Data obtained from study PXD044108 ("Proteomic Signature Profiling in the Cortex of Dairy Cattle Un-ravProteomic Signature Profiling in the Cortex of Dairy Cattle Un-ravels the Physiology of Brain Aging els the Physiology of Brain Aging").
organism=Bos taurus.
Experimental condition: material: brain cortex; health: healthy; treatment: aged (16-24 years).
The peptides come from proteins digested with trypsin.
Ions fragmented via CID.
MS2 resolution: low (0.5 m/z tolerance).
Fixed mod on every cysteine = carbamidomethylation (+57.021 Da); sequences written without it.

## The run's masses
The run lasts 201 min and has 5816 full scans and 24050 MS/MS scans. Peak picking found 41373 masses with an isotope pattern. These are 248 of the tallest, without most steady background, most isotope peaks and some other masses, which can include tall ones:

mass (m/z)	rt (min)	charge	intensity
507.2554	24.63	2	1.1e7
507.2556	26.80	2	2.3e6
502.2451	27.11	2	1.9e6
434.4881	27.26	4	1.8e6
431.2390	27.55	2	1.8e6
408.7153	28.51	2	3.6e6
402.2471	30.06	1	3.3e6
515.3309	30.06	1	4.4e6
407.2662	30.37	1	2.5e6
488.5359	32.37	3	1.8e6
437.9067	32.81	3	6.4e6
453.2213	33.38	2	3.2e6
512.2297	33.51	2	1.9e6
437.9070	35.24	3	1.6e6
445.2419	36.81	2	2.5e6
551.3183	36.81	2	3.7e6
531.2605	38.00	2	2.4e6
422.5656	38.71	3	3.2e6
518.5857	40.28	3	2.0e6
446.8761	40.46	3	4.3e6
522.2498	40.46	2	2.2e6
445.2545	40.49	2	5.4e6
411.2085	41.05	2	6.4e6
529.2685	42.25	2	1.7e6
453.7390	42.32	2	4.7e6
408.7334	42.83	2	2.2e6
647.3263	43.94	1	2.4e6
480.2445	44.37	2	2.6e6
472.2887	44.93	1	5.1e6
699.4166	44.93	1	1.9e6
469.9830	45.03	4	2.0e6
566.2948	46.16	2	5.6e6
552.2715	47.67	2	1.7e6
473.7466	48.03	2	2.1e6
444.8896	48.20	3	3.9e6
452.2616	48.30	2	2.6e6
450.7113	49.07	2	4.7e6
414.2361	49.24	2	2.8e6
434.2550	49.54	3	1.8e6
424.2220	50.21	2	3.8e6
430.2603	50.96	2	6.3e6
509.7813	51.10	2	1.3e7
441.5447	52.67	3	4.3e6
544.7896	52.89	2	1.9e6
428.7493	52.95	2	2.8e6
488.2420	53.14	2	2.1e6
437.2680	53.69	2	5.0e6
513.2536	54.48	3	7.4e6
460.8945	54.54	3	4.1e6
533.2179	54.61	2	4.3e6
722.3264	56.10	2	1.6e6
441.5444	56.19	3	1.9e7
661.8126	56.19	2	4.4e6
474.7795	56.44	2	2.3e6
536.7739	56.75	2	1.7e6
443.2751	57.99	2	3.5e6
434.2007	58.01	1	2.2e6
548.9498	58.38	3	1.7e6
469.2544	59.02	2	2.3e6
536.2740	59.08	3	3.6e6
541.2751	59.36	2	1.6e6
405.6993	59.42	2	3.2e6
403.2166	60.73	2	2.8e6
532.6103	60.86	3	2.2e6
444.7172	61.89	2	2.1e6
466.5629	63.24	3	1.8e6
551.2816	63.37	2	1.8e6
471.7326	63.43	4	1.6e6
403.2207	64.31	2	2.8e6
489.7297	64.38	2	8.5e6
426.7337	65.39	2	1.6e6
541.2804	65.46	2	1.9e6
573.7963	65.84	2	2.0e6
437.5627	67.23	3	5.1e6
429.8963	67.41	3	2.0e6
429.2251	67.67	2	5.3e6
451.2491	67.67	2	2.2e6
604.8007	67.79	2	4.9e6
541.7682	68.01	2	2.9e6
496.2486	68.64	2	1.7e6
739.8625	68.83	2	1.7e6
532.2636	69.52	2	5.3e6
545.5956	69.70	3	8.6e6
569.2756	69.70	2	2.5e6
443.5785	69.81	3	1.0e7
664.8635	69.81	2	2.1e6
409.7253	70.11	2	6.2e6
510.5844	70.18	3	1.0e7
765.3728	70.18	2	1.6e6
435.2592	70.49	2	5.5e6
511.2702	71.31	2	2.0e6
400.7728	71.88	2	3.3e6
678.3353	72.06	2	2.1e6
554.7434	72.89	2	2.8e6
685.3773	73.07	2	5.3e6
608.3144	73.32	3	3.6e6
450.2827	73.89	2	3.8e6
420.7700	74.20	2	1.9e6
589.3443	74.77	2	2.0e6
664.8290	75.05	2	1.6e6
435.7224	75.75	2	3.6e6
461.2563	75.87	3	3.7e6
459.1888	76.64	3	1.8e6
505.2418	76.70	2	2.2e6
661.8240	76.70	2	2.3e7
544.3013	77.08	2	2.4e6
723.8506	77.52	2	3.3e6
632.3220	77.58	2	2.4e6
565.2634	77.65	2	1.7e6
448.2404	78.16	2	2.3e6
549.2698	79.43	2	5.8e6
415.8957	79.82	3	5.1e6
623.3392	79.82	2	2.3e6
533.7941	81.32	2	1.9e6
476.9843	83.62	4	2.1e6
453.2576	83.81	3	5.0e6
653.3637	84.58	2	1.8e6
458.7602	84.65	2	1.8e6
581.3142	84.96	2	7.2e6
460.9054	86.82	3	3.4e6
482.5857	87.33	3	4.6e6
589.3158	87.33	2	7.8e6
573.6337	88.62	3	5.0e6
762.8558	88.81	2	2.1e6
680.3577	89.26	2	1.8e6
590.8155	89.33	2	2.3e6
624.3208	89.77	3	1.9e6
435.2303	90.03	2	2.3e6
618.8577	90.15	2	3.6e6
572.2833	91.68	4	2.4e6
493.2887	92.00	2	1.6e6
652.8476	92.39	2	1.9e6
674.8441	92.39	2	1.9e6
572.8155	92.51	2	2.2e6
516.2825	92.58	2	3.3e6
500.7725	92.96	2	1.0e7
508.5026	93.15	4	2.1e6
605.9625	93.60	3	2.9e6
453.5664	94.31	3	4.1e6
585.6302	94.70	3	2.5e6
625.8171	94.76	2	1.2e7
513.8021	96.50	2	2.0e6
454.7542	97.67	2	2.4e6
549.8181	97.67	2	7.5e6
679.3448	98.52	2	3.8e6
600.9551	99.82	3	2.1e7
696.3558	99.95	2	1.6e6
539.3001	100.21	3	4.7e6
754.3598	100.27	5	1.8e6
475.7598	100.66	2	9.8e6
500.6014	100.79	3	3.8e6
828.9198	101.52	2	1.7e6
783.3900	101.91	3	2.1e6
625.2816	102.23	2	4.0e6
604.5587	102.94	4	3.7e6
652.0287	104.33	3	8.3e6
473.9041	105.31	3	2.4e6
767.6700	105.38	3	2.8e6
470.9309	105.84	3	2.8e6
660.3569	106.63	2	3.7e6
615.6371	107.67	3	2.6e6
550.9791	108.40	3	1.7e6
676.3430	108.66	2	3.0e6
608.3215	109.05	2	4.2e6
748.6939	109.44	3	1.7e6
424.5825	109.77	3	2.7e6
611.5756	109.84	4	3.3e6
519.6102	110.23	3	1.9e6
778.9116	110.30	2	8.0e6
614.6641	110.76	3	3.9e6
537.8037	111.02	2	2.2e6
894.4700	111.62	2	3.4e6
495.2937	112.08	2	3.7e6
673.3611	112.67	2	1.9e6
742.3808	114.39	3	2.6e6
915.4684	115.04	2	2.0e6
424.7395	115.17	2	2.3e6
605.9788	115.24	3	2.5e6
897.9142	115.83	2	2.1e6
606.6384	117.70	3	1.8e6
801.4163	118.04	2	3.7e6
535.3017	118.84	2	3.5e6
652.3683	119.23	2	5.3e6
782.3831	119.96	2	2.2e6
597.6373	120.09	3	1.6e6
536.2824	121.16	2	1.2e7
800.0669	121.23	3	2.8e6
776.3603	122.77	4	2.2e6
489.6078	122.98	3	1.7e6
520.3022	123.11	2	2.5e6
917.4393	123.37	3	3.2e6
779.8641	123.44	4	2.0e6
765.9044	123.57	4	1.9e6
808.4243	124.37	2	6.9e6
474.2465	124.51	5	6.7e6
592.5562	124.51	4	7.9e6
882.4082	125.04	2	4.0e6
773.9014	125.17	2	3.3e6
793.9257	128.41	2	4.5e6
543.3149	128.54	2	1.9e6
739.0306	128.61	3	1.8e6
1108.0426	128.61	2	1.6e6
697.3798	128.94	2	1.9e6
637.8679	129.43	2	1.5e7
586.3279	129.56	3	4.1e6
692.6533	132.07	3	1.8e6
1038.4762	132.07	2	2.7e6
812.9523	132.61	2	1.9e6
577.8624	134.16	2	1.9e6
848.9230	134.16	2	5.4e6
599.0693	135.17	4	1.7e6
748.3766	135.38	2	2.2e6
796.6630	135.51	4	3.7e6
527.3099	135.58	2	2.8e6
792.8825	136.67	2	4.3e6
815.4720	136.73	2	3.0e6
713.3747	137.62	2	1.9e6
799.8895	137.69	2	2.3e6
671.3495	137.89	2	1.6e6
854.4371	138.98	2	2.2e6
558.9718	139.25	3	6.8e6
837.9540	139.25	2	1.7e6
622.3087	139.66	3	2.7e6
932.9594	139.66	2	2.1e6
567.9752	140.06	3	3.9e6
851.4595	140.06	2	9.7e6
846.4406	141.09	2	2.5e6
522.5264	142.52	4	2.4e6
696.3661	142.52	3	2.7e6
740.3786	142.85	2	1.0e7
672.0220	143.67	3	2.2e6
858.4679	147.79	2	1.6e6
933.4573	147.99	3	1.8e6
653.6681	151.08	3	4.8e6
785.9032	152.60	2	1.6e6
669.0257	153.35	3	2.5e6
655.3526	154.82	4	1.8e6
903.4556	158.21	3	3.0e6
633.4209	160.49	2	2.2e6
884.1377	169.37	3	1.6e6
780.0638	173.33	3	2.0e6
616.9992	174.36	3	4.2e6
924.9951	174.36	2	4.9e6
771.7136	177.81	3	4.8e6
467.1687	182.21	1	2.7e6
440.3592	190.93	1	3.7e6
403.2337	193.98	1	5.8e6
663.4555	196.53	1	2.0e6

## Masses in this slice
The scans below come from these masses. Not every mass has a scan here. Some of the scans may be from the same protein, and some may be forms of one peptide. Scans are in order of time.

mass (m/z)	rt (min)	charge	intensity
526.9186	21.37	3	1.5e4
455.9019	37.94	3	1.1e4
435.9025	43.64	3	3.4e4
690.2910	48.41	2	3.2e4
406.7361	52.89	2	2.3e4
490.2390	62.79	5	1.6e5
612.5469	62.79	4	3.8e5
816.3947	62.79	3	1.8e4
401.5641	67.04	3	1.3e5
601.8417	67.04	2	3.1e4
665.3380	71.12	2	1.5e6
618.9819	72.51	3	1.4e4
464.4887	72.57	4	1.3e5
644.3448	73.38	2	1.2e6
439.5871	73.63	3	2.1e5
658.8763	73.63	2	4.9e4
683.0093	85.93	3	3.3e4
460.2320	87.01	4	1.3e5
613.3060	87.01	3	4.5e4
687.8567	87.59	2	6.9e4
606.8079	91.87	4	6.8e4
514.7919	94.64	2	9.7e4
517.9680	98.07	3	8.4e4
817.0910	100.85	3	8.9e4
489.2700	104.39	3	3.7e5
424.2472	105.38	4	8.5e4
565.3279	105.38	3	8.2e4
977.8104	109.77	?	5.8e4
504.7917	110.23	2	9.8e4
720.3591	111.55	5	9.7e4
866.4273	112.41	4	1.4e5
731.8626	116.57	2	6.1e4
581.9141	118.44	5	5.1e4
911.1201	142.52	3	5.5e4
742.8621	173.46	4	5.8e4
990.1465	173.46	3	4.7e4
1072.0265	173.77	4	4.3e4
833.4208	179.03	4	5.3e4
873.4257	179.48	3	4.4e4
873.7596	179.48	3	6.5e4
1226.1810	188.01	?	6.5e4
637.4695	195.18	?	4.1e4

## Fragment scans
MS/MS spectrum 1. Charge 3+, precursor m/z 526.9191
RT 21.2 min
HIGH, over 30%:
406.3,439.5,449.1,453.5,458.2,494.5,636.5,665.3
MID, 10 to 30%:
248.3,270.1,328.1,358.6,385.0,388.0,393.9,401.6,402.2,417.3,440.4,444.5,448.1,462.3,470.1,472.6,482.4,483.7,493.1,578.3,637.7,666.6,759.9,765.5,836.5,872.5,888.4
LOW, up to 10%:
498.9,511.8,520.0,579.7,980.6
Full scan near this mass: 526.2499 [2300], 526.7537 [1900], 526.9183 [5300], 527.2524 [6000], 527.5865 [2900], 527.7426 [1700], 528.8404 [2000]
Peak labels:
665.3,y7
458.2,b9++
578.3,y6
248.3,y2
417.3,y4-NH3
393.9,b8++
448.1,y9++
470.1,b5
511.8,y10++
Matches:
- ASSHSSQTQSGSSVTK 0.90
From: Prelamin-A/C (LMNA, A0AAA9SIS5)

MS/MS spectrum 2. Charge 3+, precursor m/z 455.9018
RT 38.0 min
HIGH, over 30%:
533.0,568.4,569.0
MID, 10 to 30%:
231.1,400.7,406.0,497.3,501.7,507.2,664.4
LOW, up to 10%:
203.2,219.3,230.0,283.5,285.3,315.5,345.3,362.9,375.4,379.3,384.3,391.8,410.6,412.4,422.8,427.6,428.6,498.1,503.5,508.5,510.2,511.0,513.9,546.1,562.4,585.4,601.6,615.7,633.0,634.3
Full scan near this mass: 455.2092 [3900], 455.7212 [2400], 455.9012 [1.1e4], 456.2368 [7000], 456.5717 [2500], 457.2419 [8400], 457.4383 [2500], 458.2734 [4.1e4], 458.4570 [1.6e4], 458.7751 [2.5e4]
Peak labels:
568.4,y12++
533.0,y11++
497.3,y10++
231.1,b2
633.0,y13++
Matches:
- TEAAAGPEGRPGPR 0.90
From: Regulating synaptic membrane exocytosis 1 (RIMS1, F1N7B7)

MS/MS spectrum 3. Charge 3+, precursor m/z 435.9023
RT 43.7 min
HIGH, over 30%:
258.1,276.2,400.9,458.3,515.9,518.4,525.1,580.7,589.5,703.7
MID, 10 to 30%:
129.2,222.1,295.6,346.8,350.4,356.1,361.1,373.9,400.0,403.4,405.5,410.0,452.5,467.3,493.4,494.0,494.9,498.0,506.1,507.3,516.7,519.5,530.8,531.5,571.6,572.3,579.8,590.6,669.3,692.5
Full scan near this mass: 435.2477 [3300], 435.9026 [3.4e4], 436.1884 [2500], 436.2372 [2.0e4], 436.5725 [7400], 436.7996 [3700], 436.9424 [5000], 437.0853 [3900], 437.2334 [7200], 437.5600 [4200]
Peak labels:
515.9,b9++
589.5,y10++
580.7,b10++
258.1,b2
276.2,y2
518.4,y4
525.1,y9++
467.3,y8++
356.1,b3-NH3
129.2,y1-H2O
350.4,y9+++
519.5,y4 isotope
Matches:
- KEDVTSKLEEK 0.99
From: Anillin (ANLN, A0AAA9T689)

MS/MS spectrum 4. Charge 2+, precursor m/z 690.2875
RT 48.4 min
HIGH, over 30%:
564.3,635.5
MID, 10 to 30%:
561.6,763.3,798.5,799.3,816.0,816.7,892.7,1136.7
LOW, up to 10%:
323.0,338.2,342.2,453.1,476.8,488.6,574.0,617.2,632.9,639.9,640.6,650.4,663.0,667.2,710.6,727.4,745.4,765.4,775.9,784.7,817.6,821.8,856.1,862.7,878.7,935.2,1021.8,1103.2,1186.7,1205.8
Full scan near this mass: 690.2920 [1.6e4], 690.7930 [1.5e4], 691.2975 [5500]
Peak labels:
564.3,y4
635.5,y5
1136.7,y9
892.7,y7
763.3,y6
799.3,b7-NH3
798.5,b7-H2O
338.2,y2
745.4,b6
727.4,b6-H2O
617.2,b5
632.9,y10++
342.2,b3-NH3
Matches:
- DQDEEQAPEYR 0.90
From: Myelin-oligodendrocyte glycoprotein (MOG, P55803)

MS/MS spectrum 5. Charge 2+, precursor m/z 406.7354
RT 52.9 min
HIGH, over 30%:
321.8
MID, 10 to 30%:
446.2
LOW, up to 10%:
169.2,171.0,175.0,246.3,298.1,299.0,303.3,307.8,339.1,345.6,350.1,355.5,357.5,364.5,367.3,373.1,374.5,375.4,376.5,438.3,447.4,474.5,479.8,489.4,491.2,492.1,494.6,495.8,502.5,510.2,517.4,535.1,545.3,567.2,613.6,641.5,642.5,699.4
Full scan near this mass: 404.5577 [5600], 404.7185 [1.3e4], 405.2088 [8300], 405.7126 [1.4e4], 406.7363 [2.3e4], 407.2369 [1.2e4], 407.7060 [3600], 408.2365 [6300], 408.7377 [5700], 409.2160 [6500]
Peak labels:
321.8,y6++
446.2,y4
545.3,y5
375.4,y3
699.4,y7
246.3,y2
438.3,b5
367.3,b4
447.4,y4 isotope
Matches:
- LGPVAEAR 0.99
From: Cdc42 effector protein 1 (CDC42EP1, Q17QW1)

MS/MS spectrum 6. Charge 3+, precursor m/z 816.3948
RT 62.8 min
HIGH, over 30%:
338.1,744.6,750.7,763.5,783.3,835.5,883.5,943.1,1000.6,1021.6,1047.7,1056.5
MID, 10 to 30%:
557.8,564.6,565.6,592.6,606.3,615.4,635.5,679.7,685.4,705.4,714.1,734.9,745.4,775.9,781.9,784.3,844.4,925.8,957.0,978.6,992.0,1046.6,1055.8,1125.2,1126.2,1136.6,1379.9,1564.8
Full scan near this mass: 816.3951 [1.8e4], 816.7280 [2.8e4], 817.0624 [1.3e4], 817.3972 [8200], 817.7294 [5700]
Relative to scan 4, this peptide measures about 1067.60 Da heavier. Shared peaks include that scan's y2, y5, y6 and y9.
Peak labels:
783.3,y13++
883.5,b7
338.1,y2
763.5,y6
750.7,y18+++
1056.5,y17++
1021.6,y8
1047.7,y17-H2O++
1564.8,y13
1046.6,b18-H2O++
635.5,y5
592.6,b10++
714.1,b12++
1055.8,b18++
1136.6,y9
1125.2,y18++
Matches:
- VVHLYRN(deam)GKDQDEEQAPEYR 0.90
From: Myelin-oligodendrocyte glycoprotein (MOG, P55803)

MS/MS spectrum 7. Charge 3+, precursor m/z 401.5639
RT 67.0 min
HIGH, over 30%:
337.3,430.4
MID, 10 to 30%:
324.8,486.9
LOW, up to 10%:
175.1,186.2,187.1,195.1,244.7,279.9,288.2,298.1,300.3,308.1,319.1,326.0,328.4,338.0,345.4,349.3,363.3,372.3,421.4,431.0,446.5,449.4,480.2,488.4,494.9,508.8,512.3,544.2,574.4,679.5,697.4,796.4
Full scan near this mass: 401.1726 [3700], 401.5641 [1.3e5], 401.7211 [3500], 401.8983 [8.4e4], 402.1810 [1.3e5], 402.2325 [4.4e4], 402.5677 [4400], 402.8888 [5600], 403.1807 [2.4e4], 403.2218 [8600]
Peak labels:
430.4,y8++
337.3,y6++
486.9,y9++
324.8,y9+++
697.4,b7-H2O
421.4,y8-H2O++
488.4,y4
512.3,b5-H2O
175.1,y1
288.2,y2
349.3,b7-H2O++
195.1,y3++
Matches:
- ETIGEGKVTLR 0.99
From: Myelin-oligodendrocyte glycoprotein (MOG, P55803)

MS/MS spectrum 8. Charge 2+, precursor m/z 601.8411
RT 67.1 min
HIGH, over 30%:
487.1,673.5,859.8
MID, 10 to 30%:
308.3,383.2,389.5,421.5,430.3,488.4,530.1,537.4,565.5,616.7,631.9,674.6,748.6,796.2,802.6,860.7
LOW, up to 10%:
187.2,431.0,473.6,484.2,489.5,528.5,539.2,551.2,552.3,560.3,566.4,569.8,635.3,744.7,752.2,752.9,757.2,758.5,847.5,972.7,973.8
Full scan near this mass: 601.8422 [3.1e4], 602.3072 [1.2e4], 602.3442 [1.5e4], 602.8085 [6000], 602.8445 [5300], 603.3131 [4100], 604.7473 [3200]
Same neutral mass as scan 7, in a different charge state and at about the same time. The peaks in common include that scan's y4, y8++ and y9++.
Peak labels:
673.5,y6
859.8,y8
487.1,y9++
488.4,y4
802.6,y7
430.3,y8++
674.6,y6 isotope
389.5,y3
860.7,y8 isotope
383.2,b4-H2O
421.5,y8-H2O++
616.7,y5
530.1,b5
537.4,y10++
489.5,y4 isotope
972.7,y9
528.5,y10-H2O++
Matches:
- ETIGEGKVTLR 0.99
From: Myelin-oligodendrocyte glycoprotein (MOG, P55803)

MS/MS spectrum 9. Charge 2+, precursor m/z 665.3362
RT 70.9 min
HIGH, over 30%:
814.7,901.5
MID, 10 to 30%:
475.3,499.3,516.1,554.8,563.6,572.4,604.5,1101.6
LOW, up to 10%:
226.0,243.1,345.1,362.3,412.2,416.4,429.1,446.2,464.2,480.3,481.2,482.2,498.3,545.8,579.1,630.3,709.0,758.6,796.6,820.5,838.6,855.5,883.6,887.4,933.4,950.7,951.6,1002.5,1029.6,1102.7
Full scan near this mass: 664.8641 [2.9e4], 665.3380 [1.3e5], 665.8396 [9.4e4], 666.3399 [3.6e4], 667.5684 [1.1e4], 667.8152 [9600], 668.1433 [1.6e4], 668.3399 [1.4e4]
Peak labels:
814.7,y7
901.5,y8
563.6,y10-H2O++
475.3,y4
604.5,y5
516.1,b5
572.4,y10++
499.3,b5-NH3
362.3,y3
498.3,b5-H2O
855.5,b8
883.6,y8-H2O
1029.6,y9
429.1,b4
951.6,b9-NH3
950.7,b9-H2O
796.6,y7-H2O
838.6,b8-NH3
412.2,b4-NH3
Matches:
- GENQSPIELNTK 0.99
From: Carbonic anhydrase 3 (CA3, Q3SZX4)

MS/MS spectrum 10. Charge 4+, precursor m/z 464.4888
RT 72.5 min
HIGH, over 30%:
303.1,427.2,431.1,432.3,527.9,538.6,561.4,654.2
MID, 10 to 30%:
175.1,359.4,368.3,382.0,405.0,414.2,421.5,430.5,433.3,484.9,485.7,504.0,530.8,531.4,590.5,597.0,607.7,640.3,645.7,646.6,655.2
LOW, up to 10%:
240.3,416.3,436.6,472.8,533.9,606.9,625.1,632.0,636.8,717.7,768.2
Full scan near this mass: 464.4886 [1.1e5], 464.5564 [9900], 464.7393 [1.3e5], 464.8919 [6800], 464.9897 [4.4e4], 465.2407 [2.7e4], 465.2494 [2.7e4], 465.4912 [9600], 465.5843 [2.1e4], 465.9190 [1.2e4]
Peak labels:
432.3,y3
538.6,y8++
303.1,y2
531.4,y4
359.4,y5++ or y8+++
433.3,y3 isotope
368.3,b3-H2O
504.0,b8-H2O++
175.1,y1
414.2,y3-H2O
240.3,b2-NH3
606.9,y9++
533.9,y12+++
416.3,y6++
472.8,y7++
Matches:
- QKEQEHMINWVEKR 0.99
From: ATP synthase peripheral stalk subunit b, mitochondrial (ATP5PB, P13619)

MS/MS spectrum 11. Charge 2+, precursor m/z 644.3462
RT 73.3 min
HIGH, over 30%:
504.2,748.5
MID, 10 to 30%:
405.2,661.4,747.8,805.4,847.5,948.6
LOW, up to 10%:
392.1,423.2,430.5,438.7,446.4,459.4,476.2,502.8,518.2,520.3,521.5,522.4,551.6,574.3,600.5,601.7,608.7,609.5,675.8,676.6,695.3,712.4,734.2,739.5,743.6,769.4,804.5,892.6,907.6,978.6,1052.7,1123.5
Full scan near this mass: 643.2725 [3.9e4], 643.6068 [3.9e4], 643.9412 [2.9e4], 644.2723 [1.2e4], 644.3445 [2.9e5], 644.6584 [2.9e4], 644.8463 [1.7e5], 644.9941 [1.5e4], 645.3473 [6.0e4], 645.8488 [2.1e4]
Peak labels:
748.5,y7
847.5,y8
948.6,y9
661.4,y6
522.4,b5-H2O
423.2,b4-H2O
574.3,y5
1052.7,b10-H2O
1123.5,b11-H2O
459.4,y4
Matches:
- EPITVSSDQIAK 0.99
From: Carbonic anhydrase 3 (CA3, Q3SZX4)

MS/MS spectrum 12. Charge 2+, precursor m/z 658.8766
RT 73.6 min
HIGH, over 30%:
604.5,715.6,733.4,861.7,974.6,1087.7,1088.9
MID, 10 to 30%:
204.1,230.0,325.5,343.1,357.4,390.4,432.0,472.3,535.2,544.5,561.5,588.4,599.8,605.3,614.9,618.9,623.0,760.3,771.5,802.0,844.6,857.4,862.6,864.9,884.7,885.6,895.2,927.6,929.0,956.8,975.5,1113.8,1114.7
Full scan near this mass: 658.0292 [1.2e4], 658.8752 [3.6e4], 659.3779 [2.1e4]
Peak labels:
861.7,y8
1087.7,y10
733.4,y7
974.6,y9
604.5,y6
1088.9,y10 isotope
230.0,b2
544.5,y10++
343.1,b3
204.1,y2
390.4,y4
1113.8,b10
975.5,y9 isotope
927.6,b8
862.6,y8 isotope
357.4,b6++
605.3,y6 isotope
1114.7,b10 isotope
844.6,y8-NH3
Matches:
- TQLLKETIGEGK 0.99
From: Myelin-oligodendrocyte glycoprotein (MOG, P55803)

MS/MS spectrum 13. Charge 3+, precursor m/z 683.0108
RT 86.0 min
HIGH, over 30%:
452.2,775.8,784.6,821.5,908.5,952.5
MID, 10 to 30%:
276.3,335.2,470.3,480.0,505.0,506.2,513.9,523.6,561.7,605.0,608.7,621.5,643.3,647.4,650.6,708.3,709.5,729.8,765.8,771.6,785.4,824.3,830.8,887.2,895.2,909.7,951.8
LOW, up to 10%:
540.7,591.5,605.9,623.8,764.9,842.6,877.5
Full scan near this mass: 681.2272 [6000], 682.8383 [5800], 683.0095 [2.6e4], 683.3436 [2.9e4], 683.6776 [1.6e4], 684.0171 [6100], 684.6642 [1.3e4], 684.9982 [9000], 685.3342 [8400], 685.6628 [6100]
Peak labels: -
Matches: unassigned

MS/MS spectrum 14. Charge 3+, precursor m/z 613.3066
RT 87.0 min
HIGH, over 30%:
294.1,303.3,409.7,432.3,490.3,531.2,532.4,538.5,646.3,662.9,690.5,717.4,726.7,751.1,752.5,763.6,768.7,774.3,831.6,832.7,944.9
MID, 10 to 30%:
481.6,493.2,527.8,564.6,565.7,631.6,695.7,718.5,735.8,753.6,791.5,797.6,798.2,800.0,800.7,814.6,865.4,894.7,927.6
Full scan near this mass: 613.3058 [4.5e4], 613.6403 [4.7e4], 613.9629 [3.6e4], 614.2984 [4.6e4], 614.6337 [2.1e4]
Compared with scan 10, the neutral mass is about 17.03 Da lighter. Shared peaks include scan 10's y2, y3, y4 and y8++.
Peak labels:
831.6,y6
531.2,y4
303.3,y2
717.4,y5
538.5,y8++
763.6,b6
432.3,y3
768.7,b12++
532.4,y4 isotope
735.8,y11++
800.0,y12++
718.5,y5 isotope
894.7,b7
814.6,y6-NH3
Matches:
- (pyro)-QKEQEHMINWVEKR 0.99
From: ATP synthase peripheral stalk subunit b, mitochondrial (ATP5PB, P13619)

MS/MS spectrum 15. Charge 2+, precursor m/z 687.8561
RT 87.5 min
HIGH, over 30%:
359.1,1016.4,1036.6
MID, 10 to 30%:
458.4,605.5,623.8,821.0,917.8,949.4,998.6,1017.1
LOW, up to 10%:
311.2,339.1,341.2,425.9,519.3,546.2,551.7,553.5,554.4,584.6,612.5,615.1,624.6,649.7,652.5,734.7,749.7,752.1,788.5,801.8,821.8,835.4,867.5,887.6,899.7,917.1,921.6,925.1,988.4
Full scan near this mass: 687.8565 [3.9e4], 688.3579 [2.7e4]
Peak labels:
359.1,y3
1016.4,b10
1036.6,y9
623.8,y11++
458.4,y4
605.5,y5
998.6,b10-H2O
949.4,y8
734.7,y6
652.5,y12++
899.7,b9-H2O
311.2,a4
339.1,b4
Matches:
- AGPISQSEFVPSR 0.99
From: Anillin (ANLN, A0AAA9T689)

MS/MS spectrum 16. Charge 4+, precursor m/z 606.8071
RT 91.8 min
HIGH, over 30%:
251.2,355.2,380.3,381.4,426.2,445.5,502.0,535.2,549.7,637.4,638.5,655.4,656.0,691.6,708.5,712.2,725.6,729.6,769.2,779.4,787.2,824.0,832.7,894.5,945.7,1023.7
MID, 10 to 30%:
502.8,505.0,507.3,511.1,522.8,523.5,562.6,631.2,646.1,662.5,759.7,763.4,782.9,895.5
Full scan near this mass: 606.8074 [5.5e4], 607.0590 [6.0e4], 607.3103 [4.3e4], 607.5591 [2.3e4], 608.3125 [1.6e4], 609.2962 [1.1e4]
Peak labels:
712.2,y13++
708.5,y6
832.7,y15++
502.0,b8++
445.5,b7++
637.4,y5
535.2,b4
1023.7,y9
779.4,y7
894.5,y8
945.7,y17++
655.4,y12++
381.4,b6++
725.6,y19+++
251.2,b2
895.5,y8 isotope
511.1,b13+++
523.5,y4
759.7,y14-H2O++
763.4,y20+++
507.3,a4 or y14-NH3+++
Matches:
- HLFHPEQLITGKEDAANNYAR 0.99
From: Tubulin alpha-8 chain (TUBA8, Q2HJB8)

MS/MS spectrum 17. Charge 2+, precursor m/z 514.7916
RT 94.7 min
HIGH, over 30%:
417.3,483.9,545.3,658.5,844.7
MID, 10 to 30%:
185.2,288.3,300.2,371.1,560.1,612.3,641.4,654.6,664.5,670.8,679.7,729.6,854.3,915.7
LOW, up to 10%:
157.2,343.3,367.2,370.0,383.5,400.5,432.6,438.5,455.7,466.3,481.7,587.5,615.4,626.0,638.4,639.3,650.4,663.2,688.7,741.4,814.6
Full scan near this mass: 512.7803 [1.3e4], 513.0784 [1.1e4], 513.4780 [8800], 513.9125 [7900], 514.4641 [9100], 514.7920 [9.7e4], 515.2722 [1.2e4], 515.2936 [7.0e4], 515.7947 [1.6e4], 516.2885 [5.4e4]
Peak labels:
545.3,y4
844.7,y7
658.5,y5
417.3,y3
288.3,y2
300.2,b3
729.6,y6
371.1,b4
915.7,y8
612.3,b6
185.2,b2
854.3,b8
641.4,y5-NH3
466.3,b5-H2O
343.3,a4
741.4,b7
Matches:
- LADALQELR 0.99
From: Prelamin-A/C (LMNA, A0AAA9SIS5)

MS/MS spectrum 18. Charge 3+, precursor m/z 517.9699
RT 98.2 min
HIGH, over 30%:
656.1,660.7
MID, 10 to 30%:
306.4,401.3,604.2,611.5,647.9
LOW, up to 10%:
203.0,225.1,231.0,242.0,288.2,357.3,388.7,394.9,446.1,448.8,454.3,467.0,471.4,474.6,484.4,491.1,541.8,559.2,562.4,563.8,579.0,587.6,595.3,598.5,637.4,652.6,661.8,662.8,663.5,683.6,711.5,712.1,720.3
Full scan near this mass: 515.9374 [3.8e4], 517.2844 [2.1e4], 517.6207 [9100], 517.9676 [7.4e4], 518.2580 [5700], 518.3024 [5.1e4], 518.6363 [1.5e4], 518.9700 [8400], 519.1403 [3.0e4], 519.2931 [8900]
Peak labels:
656.1,y11++
611.5,y5
401.3,y3
306.4,y5++
598.5,y10++
484.4,y8++
288.2,y2
471.4,b8++
Matches:
- LQDLDKNNPILLR 0.99
From: glutamate carboxypeptidase II (FOLH1, F1MUP1)

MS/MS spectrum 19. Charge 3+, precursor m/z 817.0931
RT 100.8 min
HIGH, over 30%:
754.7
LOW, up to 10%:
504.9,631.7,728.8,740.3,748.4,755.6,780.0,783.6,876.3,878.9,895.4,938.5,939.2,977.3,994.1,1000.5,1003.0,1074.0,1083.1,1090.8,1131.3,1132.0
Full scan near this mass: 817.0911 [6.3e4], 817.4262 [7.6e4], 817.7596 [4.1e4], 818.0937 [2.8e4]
Peak labels:
754.7,y21+++
895.4,y17++
1003.0,y19++
938.5,y18++
1131.3,y21++
1083.1,y20++
631.7,y12++
504.9,y9++
Matches:
- TSPCQSPTISEGPVPSLPVRPSR 0.90
From: Synaptojanin-1 (SYNJ1, F1MC12)

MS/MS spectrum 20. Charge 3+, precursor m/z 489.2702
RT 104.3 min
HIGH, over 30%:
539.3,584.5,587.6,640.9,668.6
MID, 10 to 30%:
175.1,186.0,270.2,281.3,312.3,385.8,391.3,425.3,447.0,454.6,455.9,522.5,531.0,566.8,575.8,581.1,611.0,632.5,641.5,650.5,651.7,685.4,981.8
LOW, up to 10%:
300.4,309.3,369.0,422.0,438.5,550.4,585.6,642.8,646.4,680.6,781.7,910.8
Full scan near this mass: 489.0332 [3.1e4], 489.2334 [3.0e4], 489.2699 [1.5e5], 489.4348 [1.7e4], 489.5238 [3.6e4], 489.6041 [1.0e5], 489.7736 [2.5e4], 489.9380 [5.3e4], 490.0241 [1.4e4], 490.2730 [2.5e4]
Peak labels:
640.9,y10++
584.5,y9++
539.3,y4
668.6,y5
685.4,b6
312.3,y2
175.1,y1
425.3,y3
281.3,b3-H2O
447.0,y7-H2O++
186.0,b2
646.4,b11++
Matches:
- GKLWAEIENLHR 0.99
From: Myelin-oligodendrocyte glycoprotein (MOG, P55803)

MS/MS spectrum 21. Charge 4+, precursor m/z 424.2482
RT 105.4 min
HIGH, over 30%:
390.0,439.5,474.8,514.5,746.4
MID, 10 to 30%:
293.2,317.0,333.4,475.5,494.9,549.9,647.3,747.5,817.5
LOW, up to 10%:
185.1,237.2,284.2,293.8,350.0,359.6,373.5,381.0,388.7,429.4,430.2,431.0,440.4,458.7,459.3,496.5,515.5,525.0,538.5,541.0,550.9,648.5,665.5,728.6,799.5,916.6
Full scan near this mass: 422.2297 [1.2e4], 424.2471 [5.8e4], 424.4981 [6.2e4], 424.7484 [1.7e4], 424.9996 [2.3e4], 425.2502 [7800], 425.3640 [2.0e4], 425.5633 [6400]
Peak labels:
439.5,y8++
390.0,y7++
474.8,y9++
746.4,b7
333.4,y6++
647.3,b6
817.5,b8
747.5,b7 isotope
317.0,y9+++
916.6,b9
665.5,y6
429.4,y4
799.5,b8-H2O
Matches:
- TPYLGDVAVIVHPGKK 0.99
From: Dihydropyrimidinase-related protein 5 (DPYSL5, A8E641)

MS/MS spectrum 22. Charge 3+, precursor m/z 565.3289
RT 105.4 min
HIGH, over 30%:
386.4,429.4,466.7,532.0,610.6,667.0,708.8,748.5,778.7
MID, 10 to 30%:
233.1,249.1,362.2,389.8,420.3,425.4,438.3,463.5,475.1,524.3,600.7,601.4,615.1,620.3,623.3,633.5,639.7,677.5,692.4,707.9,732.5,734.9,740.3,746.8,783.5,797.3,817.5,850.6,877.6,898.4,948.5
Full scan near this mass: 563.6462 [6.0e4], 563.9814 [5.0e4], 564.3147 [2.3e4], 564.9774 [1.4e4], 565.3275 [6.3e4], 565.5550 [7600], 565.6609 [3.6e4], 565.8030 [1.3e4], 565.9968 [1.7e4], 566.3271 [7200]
The same neutral mass as scan 21, in a different charge state and at about the same time. Recurring here: that scan's b8, y4 and y7++.
Peak labels:
610.6,y12++
532.0,y15+++
667.0,y13++
748.5,y14++
778.7,y7
429.4,y4
475.1,y9++ or b4
817.5,b8
948.5,y9
524.3,y10++
389.8,y7++
877.6,y8
797.3,y15++
362.2,b3
633.5,b12++
Matches:
- TPYLGDVAVIVHPGKK 0.99
From: Dihydropyrimidinase-related protein 5 (DPYSL5, A8E641)

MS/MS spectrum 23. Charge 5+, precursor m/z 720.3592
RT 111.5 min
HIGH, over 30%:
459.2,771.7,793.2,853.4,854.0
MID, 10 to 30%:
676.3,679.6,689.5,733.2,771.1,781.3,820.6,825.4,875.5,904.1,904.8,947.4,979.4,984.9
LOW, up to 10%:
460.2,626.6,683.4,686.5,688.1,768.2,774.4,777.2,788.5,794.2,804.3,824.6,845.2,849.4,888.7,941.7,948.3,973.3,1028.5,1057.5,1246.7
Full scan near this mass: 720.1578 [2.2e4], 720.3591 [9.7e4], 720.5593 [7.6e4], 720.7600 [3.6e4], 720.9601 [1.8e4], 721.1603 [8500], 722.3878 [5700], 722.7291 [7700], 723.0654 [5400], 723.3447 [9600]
Peak labels:
853.4,y16++
459.2,y5
947.4,b17++
979.4,y10-NH3 or y18++
804.3,y15++
824.6,y8
460.2,y5 isotope
Matches:
- GENQSPIELNTKEISHDPSLKPWTASYDPGSAK at M+1 0.50
From: Carbonic anhydrase 3 (CA3, Q3SZX4), if the peptide is right

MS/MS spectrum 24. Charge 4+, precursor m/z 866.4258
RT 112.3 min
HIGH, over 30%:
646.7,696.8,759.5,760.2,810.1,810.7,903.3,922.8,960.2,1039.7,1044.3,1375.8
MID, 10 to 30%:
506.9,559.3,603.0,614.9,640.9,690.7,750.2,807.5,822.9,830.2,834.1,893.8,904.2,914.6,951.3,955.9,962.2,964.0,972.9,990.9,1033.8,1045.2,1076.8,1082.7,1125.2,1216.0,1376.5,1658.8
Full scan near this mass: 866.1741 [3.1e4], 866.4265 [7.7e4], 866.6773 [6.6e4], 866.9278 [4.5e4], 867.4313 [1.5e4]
Peak labels:
759.5,y14++
903.3,y16++
696.8,y19+++
646.7,y12++
922.8,b16++
810.1,y15++
960.2,y17++
1375.8,b12
750.2,y20+++
1216.0,b11
893.8,y8
Matches:
- AFQFVEAHGEVCPANWTPESPTIKPHPTASR at M+1 0.70
- AFQFVEAHGEVCPAN(deam)WTPESPTIKPHPTASR 0.10
- AFQ(deam)FVEAHGEVCPANWTPESPTIKPHPTASR 0.05
From: Thioredoxin-dependent peroxide reductase, mitochondrial (PRDX3, P35705)

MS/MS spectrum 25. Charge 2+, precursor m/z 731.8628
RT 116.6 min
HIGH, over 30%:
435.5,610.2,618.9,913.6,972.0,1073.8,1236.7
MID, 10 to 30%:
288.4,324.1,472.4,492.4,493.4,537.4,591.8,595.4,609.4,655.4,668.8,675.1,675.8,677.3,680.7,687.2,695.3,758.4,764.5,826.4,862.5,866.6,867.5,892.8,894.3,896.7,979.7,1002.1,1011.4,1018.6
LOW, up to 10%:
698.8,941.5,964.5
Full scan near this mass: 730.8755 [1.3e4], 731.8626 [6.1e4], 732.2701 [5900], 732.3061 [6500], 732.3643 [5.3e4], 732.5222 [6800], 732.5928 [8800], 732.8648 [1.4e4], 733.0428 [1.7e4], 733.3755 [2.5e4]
Peak labels:
913.6,y8
1073.8,y9
618.9,y10++
1236.7,y10
435.5,y3
610.2,y10-H2O++
826.4,y7
896.7,y8-NH3
655.4,y5
1011.4,b9-NH3
288.4,y2
537.4,y9++
675.8,y11++
609.4,a5
Matches:
- LLYCSNGGYFLR 0.99
From: Fibroblast growth factor 1 (FGF1, P03968)

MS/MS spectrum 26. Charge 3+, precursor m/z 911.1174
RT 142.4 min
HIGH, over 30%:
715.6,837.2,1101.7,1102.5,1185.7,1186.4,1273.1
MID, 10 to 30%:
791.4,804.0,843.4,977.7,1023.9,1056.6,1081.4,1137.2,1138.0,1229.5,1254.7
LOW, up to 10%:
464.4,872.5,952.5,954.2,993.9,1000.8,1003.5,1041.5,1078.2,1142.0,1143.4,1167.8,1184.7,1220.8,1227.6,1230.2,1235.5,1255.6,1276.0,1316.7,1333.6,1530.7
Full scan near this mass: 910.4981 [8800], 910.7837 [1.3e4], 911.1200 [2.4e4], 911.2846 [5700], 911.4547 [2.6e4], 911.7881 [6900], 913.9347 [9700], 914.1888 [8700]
Peak labels:
1186.4,y21++
1102.5,y19++
1273.1,y23++
1229.5,y22++
791.4,y21+++
977.7,y9
464.4,y4
1316.7,y24++
1235.5,b23++
1220.8,y22-H2O++
1078.2,b20++
Matches:
- VSSSPAPVVSWLYHN(deam)EEVTAISDSR 0.25
- VSSSPAPVVSWLYHNEEVTAISDSR at M+1 0.05
Either deamidation, or the instrument picked a heavier isotope.
From: Neural cell adhesion molecule 2 (NCAM2, A0A3Q1MA33), if the peptide is right

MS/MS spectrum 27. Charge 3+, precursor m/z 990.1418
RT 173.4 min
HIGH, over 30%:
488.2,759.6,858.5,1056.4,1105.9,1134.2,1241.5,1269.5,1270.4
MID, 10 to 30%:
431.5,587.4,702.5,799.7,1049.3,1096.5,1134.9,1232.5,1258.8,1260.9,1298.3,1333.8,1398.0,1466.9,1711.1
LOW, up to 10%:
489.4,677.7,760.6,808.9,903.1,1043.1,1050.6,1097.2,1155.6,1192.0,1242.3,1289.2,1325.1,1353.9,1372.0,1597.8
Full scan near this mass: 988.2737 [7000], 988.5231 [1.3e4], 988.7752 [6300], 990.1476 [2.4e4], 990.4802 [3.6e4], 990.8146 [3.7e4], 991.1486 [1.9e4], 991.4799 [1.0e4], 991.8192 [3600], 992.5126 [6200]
Peak labels:
1241.5,b24++
1105.9,b21++
759.6,y8
1269.5,b25++
858.5,y9
1056.4,b20++
1134.2,b22++
488.2,y5
702.5,y7
587.4,y6
1258.8,y13
799.7,b15++ or y16-H2O++
1298.3,b26++
1711.1,b16
1398.0,b28++
1232.5,b24-H2O++
1260.9,b25-H2O++
1333.8,b27++
431.5,y4
1466.9,b14
1372.0,y14
1597.8,b15
760.6,y8 isotope
1192.0,b23++
1289.2,b26-H2O++
489.4,y5 isotope
Matches:
- SALQEMGVEAHEAIMIGDDIVGDVGGAQR 0.90
From: Phospholysine phosphohistidine inorganic pyrophosphate phosphatase (LHPP, Q0VD18)

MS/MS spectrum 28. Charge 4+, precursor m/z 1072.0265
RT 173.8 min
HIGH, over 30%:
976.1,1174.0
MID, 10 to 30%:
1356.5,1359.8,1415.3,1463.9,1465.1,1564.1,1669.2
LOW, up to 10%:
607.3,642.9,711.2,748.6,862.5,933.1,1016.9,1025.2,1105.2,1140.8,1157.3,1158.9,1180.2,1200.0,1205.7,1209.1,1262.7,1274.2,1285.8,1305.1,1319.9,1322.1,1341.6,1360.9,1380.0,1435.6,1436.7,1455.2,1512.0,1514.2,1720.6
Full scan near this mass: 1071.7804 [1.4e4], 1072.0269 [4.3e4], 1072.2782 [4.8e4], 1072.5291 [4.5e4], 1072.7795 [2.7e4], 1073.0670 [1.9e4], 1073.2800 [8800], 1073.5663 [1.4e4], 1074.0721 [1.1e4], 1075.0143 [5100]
Peak labels:
976.1,y25+++
1174.0,b29-H2O+++ or b29-NH3+++
1359.8,b11
1356.5,b34+++
1564.1,b25++
1669.2,b27++
1360.9,b11 isotope
1514.2,y26++
748.6,y7
1341.6,b11-H2O
1512.0,y14-NH3
1322.1,b21++
1158.9,y11
1274.2,y33+++
711.2,b5-H2O
Matches:
- DYWTYHGSFTTPPCEECIVWLLLKEPITVSSDQIAK at M+1 0.65
- DYWTYHGSFTTPPCEECIVWLLLKEPITVSSDQ(deam)IAK 0.20
Either deamidation, or the instrument picked a heavier isotope.
From: Carbonic anhydrase 3 (CA3, Q3SZX4)

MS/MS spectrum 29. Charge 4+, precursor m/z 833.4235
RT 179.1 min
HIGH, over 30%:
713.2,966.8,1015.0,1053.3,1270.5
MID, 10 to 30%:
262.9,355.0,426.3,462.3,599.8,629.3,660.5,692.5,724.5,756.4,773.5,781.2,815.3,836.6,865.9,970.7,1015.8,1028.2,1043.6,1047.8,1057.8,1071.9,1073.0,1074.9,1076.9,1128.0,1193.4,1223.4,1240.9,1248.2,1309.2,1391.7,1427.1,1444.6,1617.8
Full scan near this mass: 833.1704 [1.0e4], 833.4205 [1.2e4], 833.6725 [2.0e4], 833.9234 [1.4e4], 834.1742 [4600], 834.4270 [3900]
Peak labels: -
Matches: none found

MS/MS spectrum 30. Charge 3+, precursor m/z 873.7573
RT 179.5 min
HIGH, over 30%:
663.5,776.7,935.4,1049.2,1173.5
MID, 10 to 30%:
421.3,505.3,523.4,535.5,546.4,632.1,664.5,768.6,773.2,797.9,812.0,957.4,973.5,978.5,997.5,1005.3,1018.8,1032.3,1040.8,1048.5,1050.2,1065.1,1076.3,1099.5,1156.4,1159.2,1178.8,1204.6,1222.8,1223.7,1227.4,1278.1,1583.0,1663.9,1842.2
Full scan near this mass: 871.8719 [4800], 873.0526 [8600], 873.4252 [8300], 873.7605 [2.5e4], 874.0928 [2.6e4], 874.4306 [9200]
Peak labels:
1173.5,b19++
663.5,y5
1049.2,y17++
776.7,y6
535.5,y4
421.3,y3
664.5,y5 isotope
1018.8,y8
523.4,b4
505.3,b4-H2O or b8++
1278.1,y10
1156.4,b9
Matches:
- SCFQPLFQ(deam)FADMQEIIQNFVR 0.40
- SCFQPLFQFADMQEIIQNFVR at M+1 0.30
- SCFQ(deam)PLFQFADMQEIIQNFVR 0.10
From: Protein NDRG2 (NDRG2, Q3ZBA8)

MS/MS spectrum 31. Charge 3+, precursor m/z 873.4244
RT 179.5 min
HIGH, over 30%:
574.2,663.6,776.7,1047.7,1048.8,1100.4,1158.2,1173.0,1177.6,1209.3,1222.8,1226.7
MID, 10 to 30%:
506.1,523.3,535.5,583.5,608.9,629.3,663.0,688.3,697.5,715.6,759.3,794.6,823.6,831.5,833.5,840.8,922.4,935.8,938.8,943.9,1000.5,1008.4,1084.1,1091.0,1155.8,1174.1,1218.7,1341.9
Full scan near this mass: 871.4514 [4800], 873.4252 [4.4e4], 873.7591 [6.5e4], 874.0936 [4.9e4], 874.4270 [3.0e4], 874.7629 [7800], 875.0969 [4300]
Peak labels:
1222.8,b20++
776.7,y6
1173.0,b19++
574.2,y9++
1226.7,b10
663.6,y5
1048.8,y17++
523.3,b4
1341.9,b11
535.5,y4
1155.8,b9
715.6,b6-H2O
1091.0,b18-H2O++
943.9,y15++
1000.5,y16++
Matches:
- SCFQPLFQFADMQEIIQNFVR 0.99
From: Protein NDRG2 (NDRG2, Q3ZBA8)

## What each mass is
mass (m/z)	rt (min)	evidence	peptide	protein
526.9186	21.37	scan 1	ASSHSSQTQSGSSVTK	LMNA
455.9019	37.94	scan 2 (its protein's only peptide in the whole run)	TEAAAGPEGRPGPR	RIMS1 (rests on one peptide)
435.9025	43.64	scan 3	KEDVTSKLEEK	ANLN
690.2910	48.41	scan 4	DQDEEQAPEYR	MOG
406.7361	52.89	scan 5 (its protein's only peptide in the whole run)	LGPVAEAR	CDC42EP1 (rests on one peptide)
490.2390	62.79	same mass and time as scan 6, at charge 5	VVHLYRN(deam)GKDQDEEQAPEYR	MOG
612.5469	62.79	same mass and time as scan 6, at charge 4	VVHLYRN(deam)GKDQDEEQAPEYR	MOG
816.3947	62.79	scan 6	VVHLYRN(deam)GKDQDEEQAPEYR	MOG
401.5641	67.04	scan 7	ETIGEGKVTLR	MOG
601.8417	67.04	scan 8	ETIGEGKVTLR	MOG
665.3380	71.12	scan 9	GENQSPIELNTK	CA3
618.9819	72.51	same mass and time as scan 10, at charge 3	QKEQEHMINWVEKR	ATP5PB
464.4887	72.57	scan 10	QKEQEHMINWVEKR	ATP5PB
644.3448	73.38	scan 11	EPITVSSDQIAK	CA3
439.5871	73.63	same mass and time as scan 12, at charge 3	TQLLKETIGEGK	MOG
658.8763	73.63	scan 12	TQLLKETIGEGK	MOG
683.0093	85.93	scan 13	unknown	-
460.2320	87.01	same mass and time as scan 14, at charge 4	(pyro)-QKEQEHMINWVEKR	ATP5PB
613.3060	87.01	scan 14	(pyro)-QKEQEHMINWVEKR	ATP5PB
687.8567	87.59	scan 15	AGPISQSEFVPSR	ANLN
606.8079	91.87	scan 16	HLFHPEQLITGKEDAANNYAR	TUBA8
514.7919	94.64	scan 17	LADALQELR	LMNA
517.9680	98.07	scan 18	LQDLDKNNPILLR	FOLH1
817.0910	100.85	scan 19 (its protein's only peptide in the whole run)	TSPCQSPTISEGPVPSLPVRPSR	SYNJ1 (rests on one peptide)
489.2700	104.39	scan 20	GKLWAEIENLHR	MOG
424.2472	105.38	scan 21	TPYLGDVAVIVHPGKK	DPYSL5
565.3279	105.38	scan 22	TPYLGDVAVIVHPGKK	DPYSL5
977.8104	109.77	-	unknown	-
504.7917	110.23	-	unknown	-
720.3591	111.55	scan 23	GENQSPIELNTKEISHDPSLKPWTASYDPGSAK at M+1 (only a guess)	CA3, if the peptide is right
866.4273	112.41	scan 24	AFQFVEAHGEVCPANWTPESPTIKPHPTASR at M+1 (modification uncertain)	PRDX3
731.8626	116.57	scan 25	LLYCSNGGYFLR	FGF1
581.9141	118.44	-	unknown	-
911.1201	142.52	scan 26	VSSSPAPVVSWLYHN(deam)EEVTAISDSR (only a guess)	NCAM2, if the peptide is right
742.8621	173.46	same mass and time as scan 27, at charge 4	SALQEMGVEAHEAIMIGDDIVGDVGGAQR	LHPP
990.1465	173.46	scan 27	SALQEMGVEAHEAIMIGDDIVGDVGGAQR	LHPP
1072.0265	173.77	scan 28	DYWTYHGSFTTPPCEECIVWLLLKEPITVSSDQIAK at M+1 (uncertain)	CA3
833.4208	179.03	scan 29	unknown	-
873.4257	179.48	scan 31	SCFQPLFQFADMQEIIQNFVR	NDRG2
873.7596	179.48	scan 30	SCFQPLFQ(deam)FADMQEIIQNFVR (modification uncertain)	NDRG2
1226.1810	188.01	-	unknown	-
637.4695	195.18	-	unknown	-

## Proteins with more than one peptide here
- Scans 1 and 17: 2 peptides of Prelamin-A/C (LMNA, A0AAA9SIS5). These scans cover residues 241-249 and 402-417 of its 716 residues.
- Scans 3 and 15: 2 peptides of Anillin (ANLN, A0AAA9T689). These scans cover residues 703-713 and 798-810 of its 1148 residues.
- Scans 4, 6, 7, 8, 12 and 20: 5 peptides of Myelin-oligodendrocyte glycoprotein (MOG, P55803). These scans cover residues 75-94, 97-112 and 183-194 of its 246 residues.
- Scans 9, 11 and 28: 3 peptides of Carbonic anhydrase 3 (CA3, Q3SZX4). These scans cover residues 25-36 and 189-224 of its 260 residues. Scan 23 may belong here too.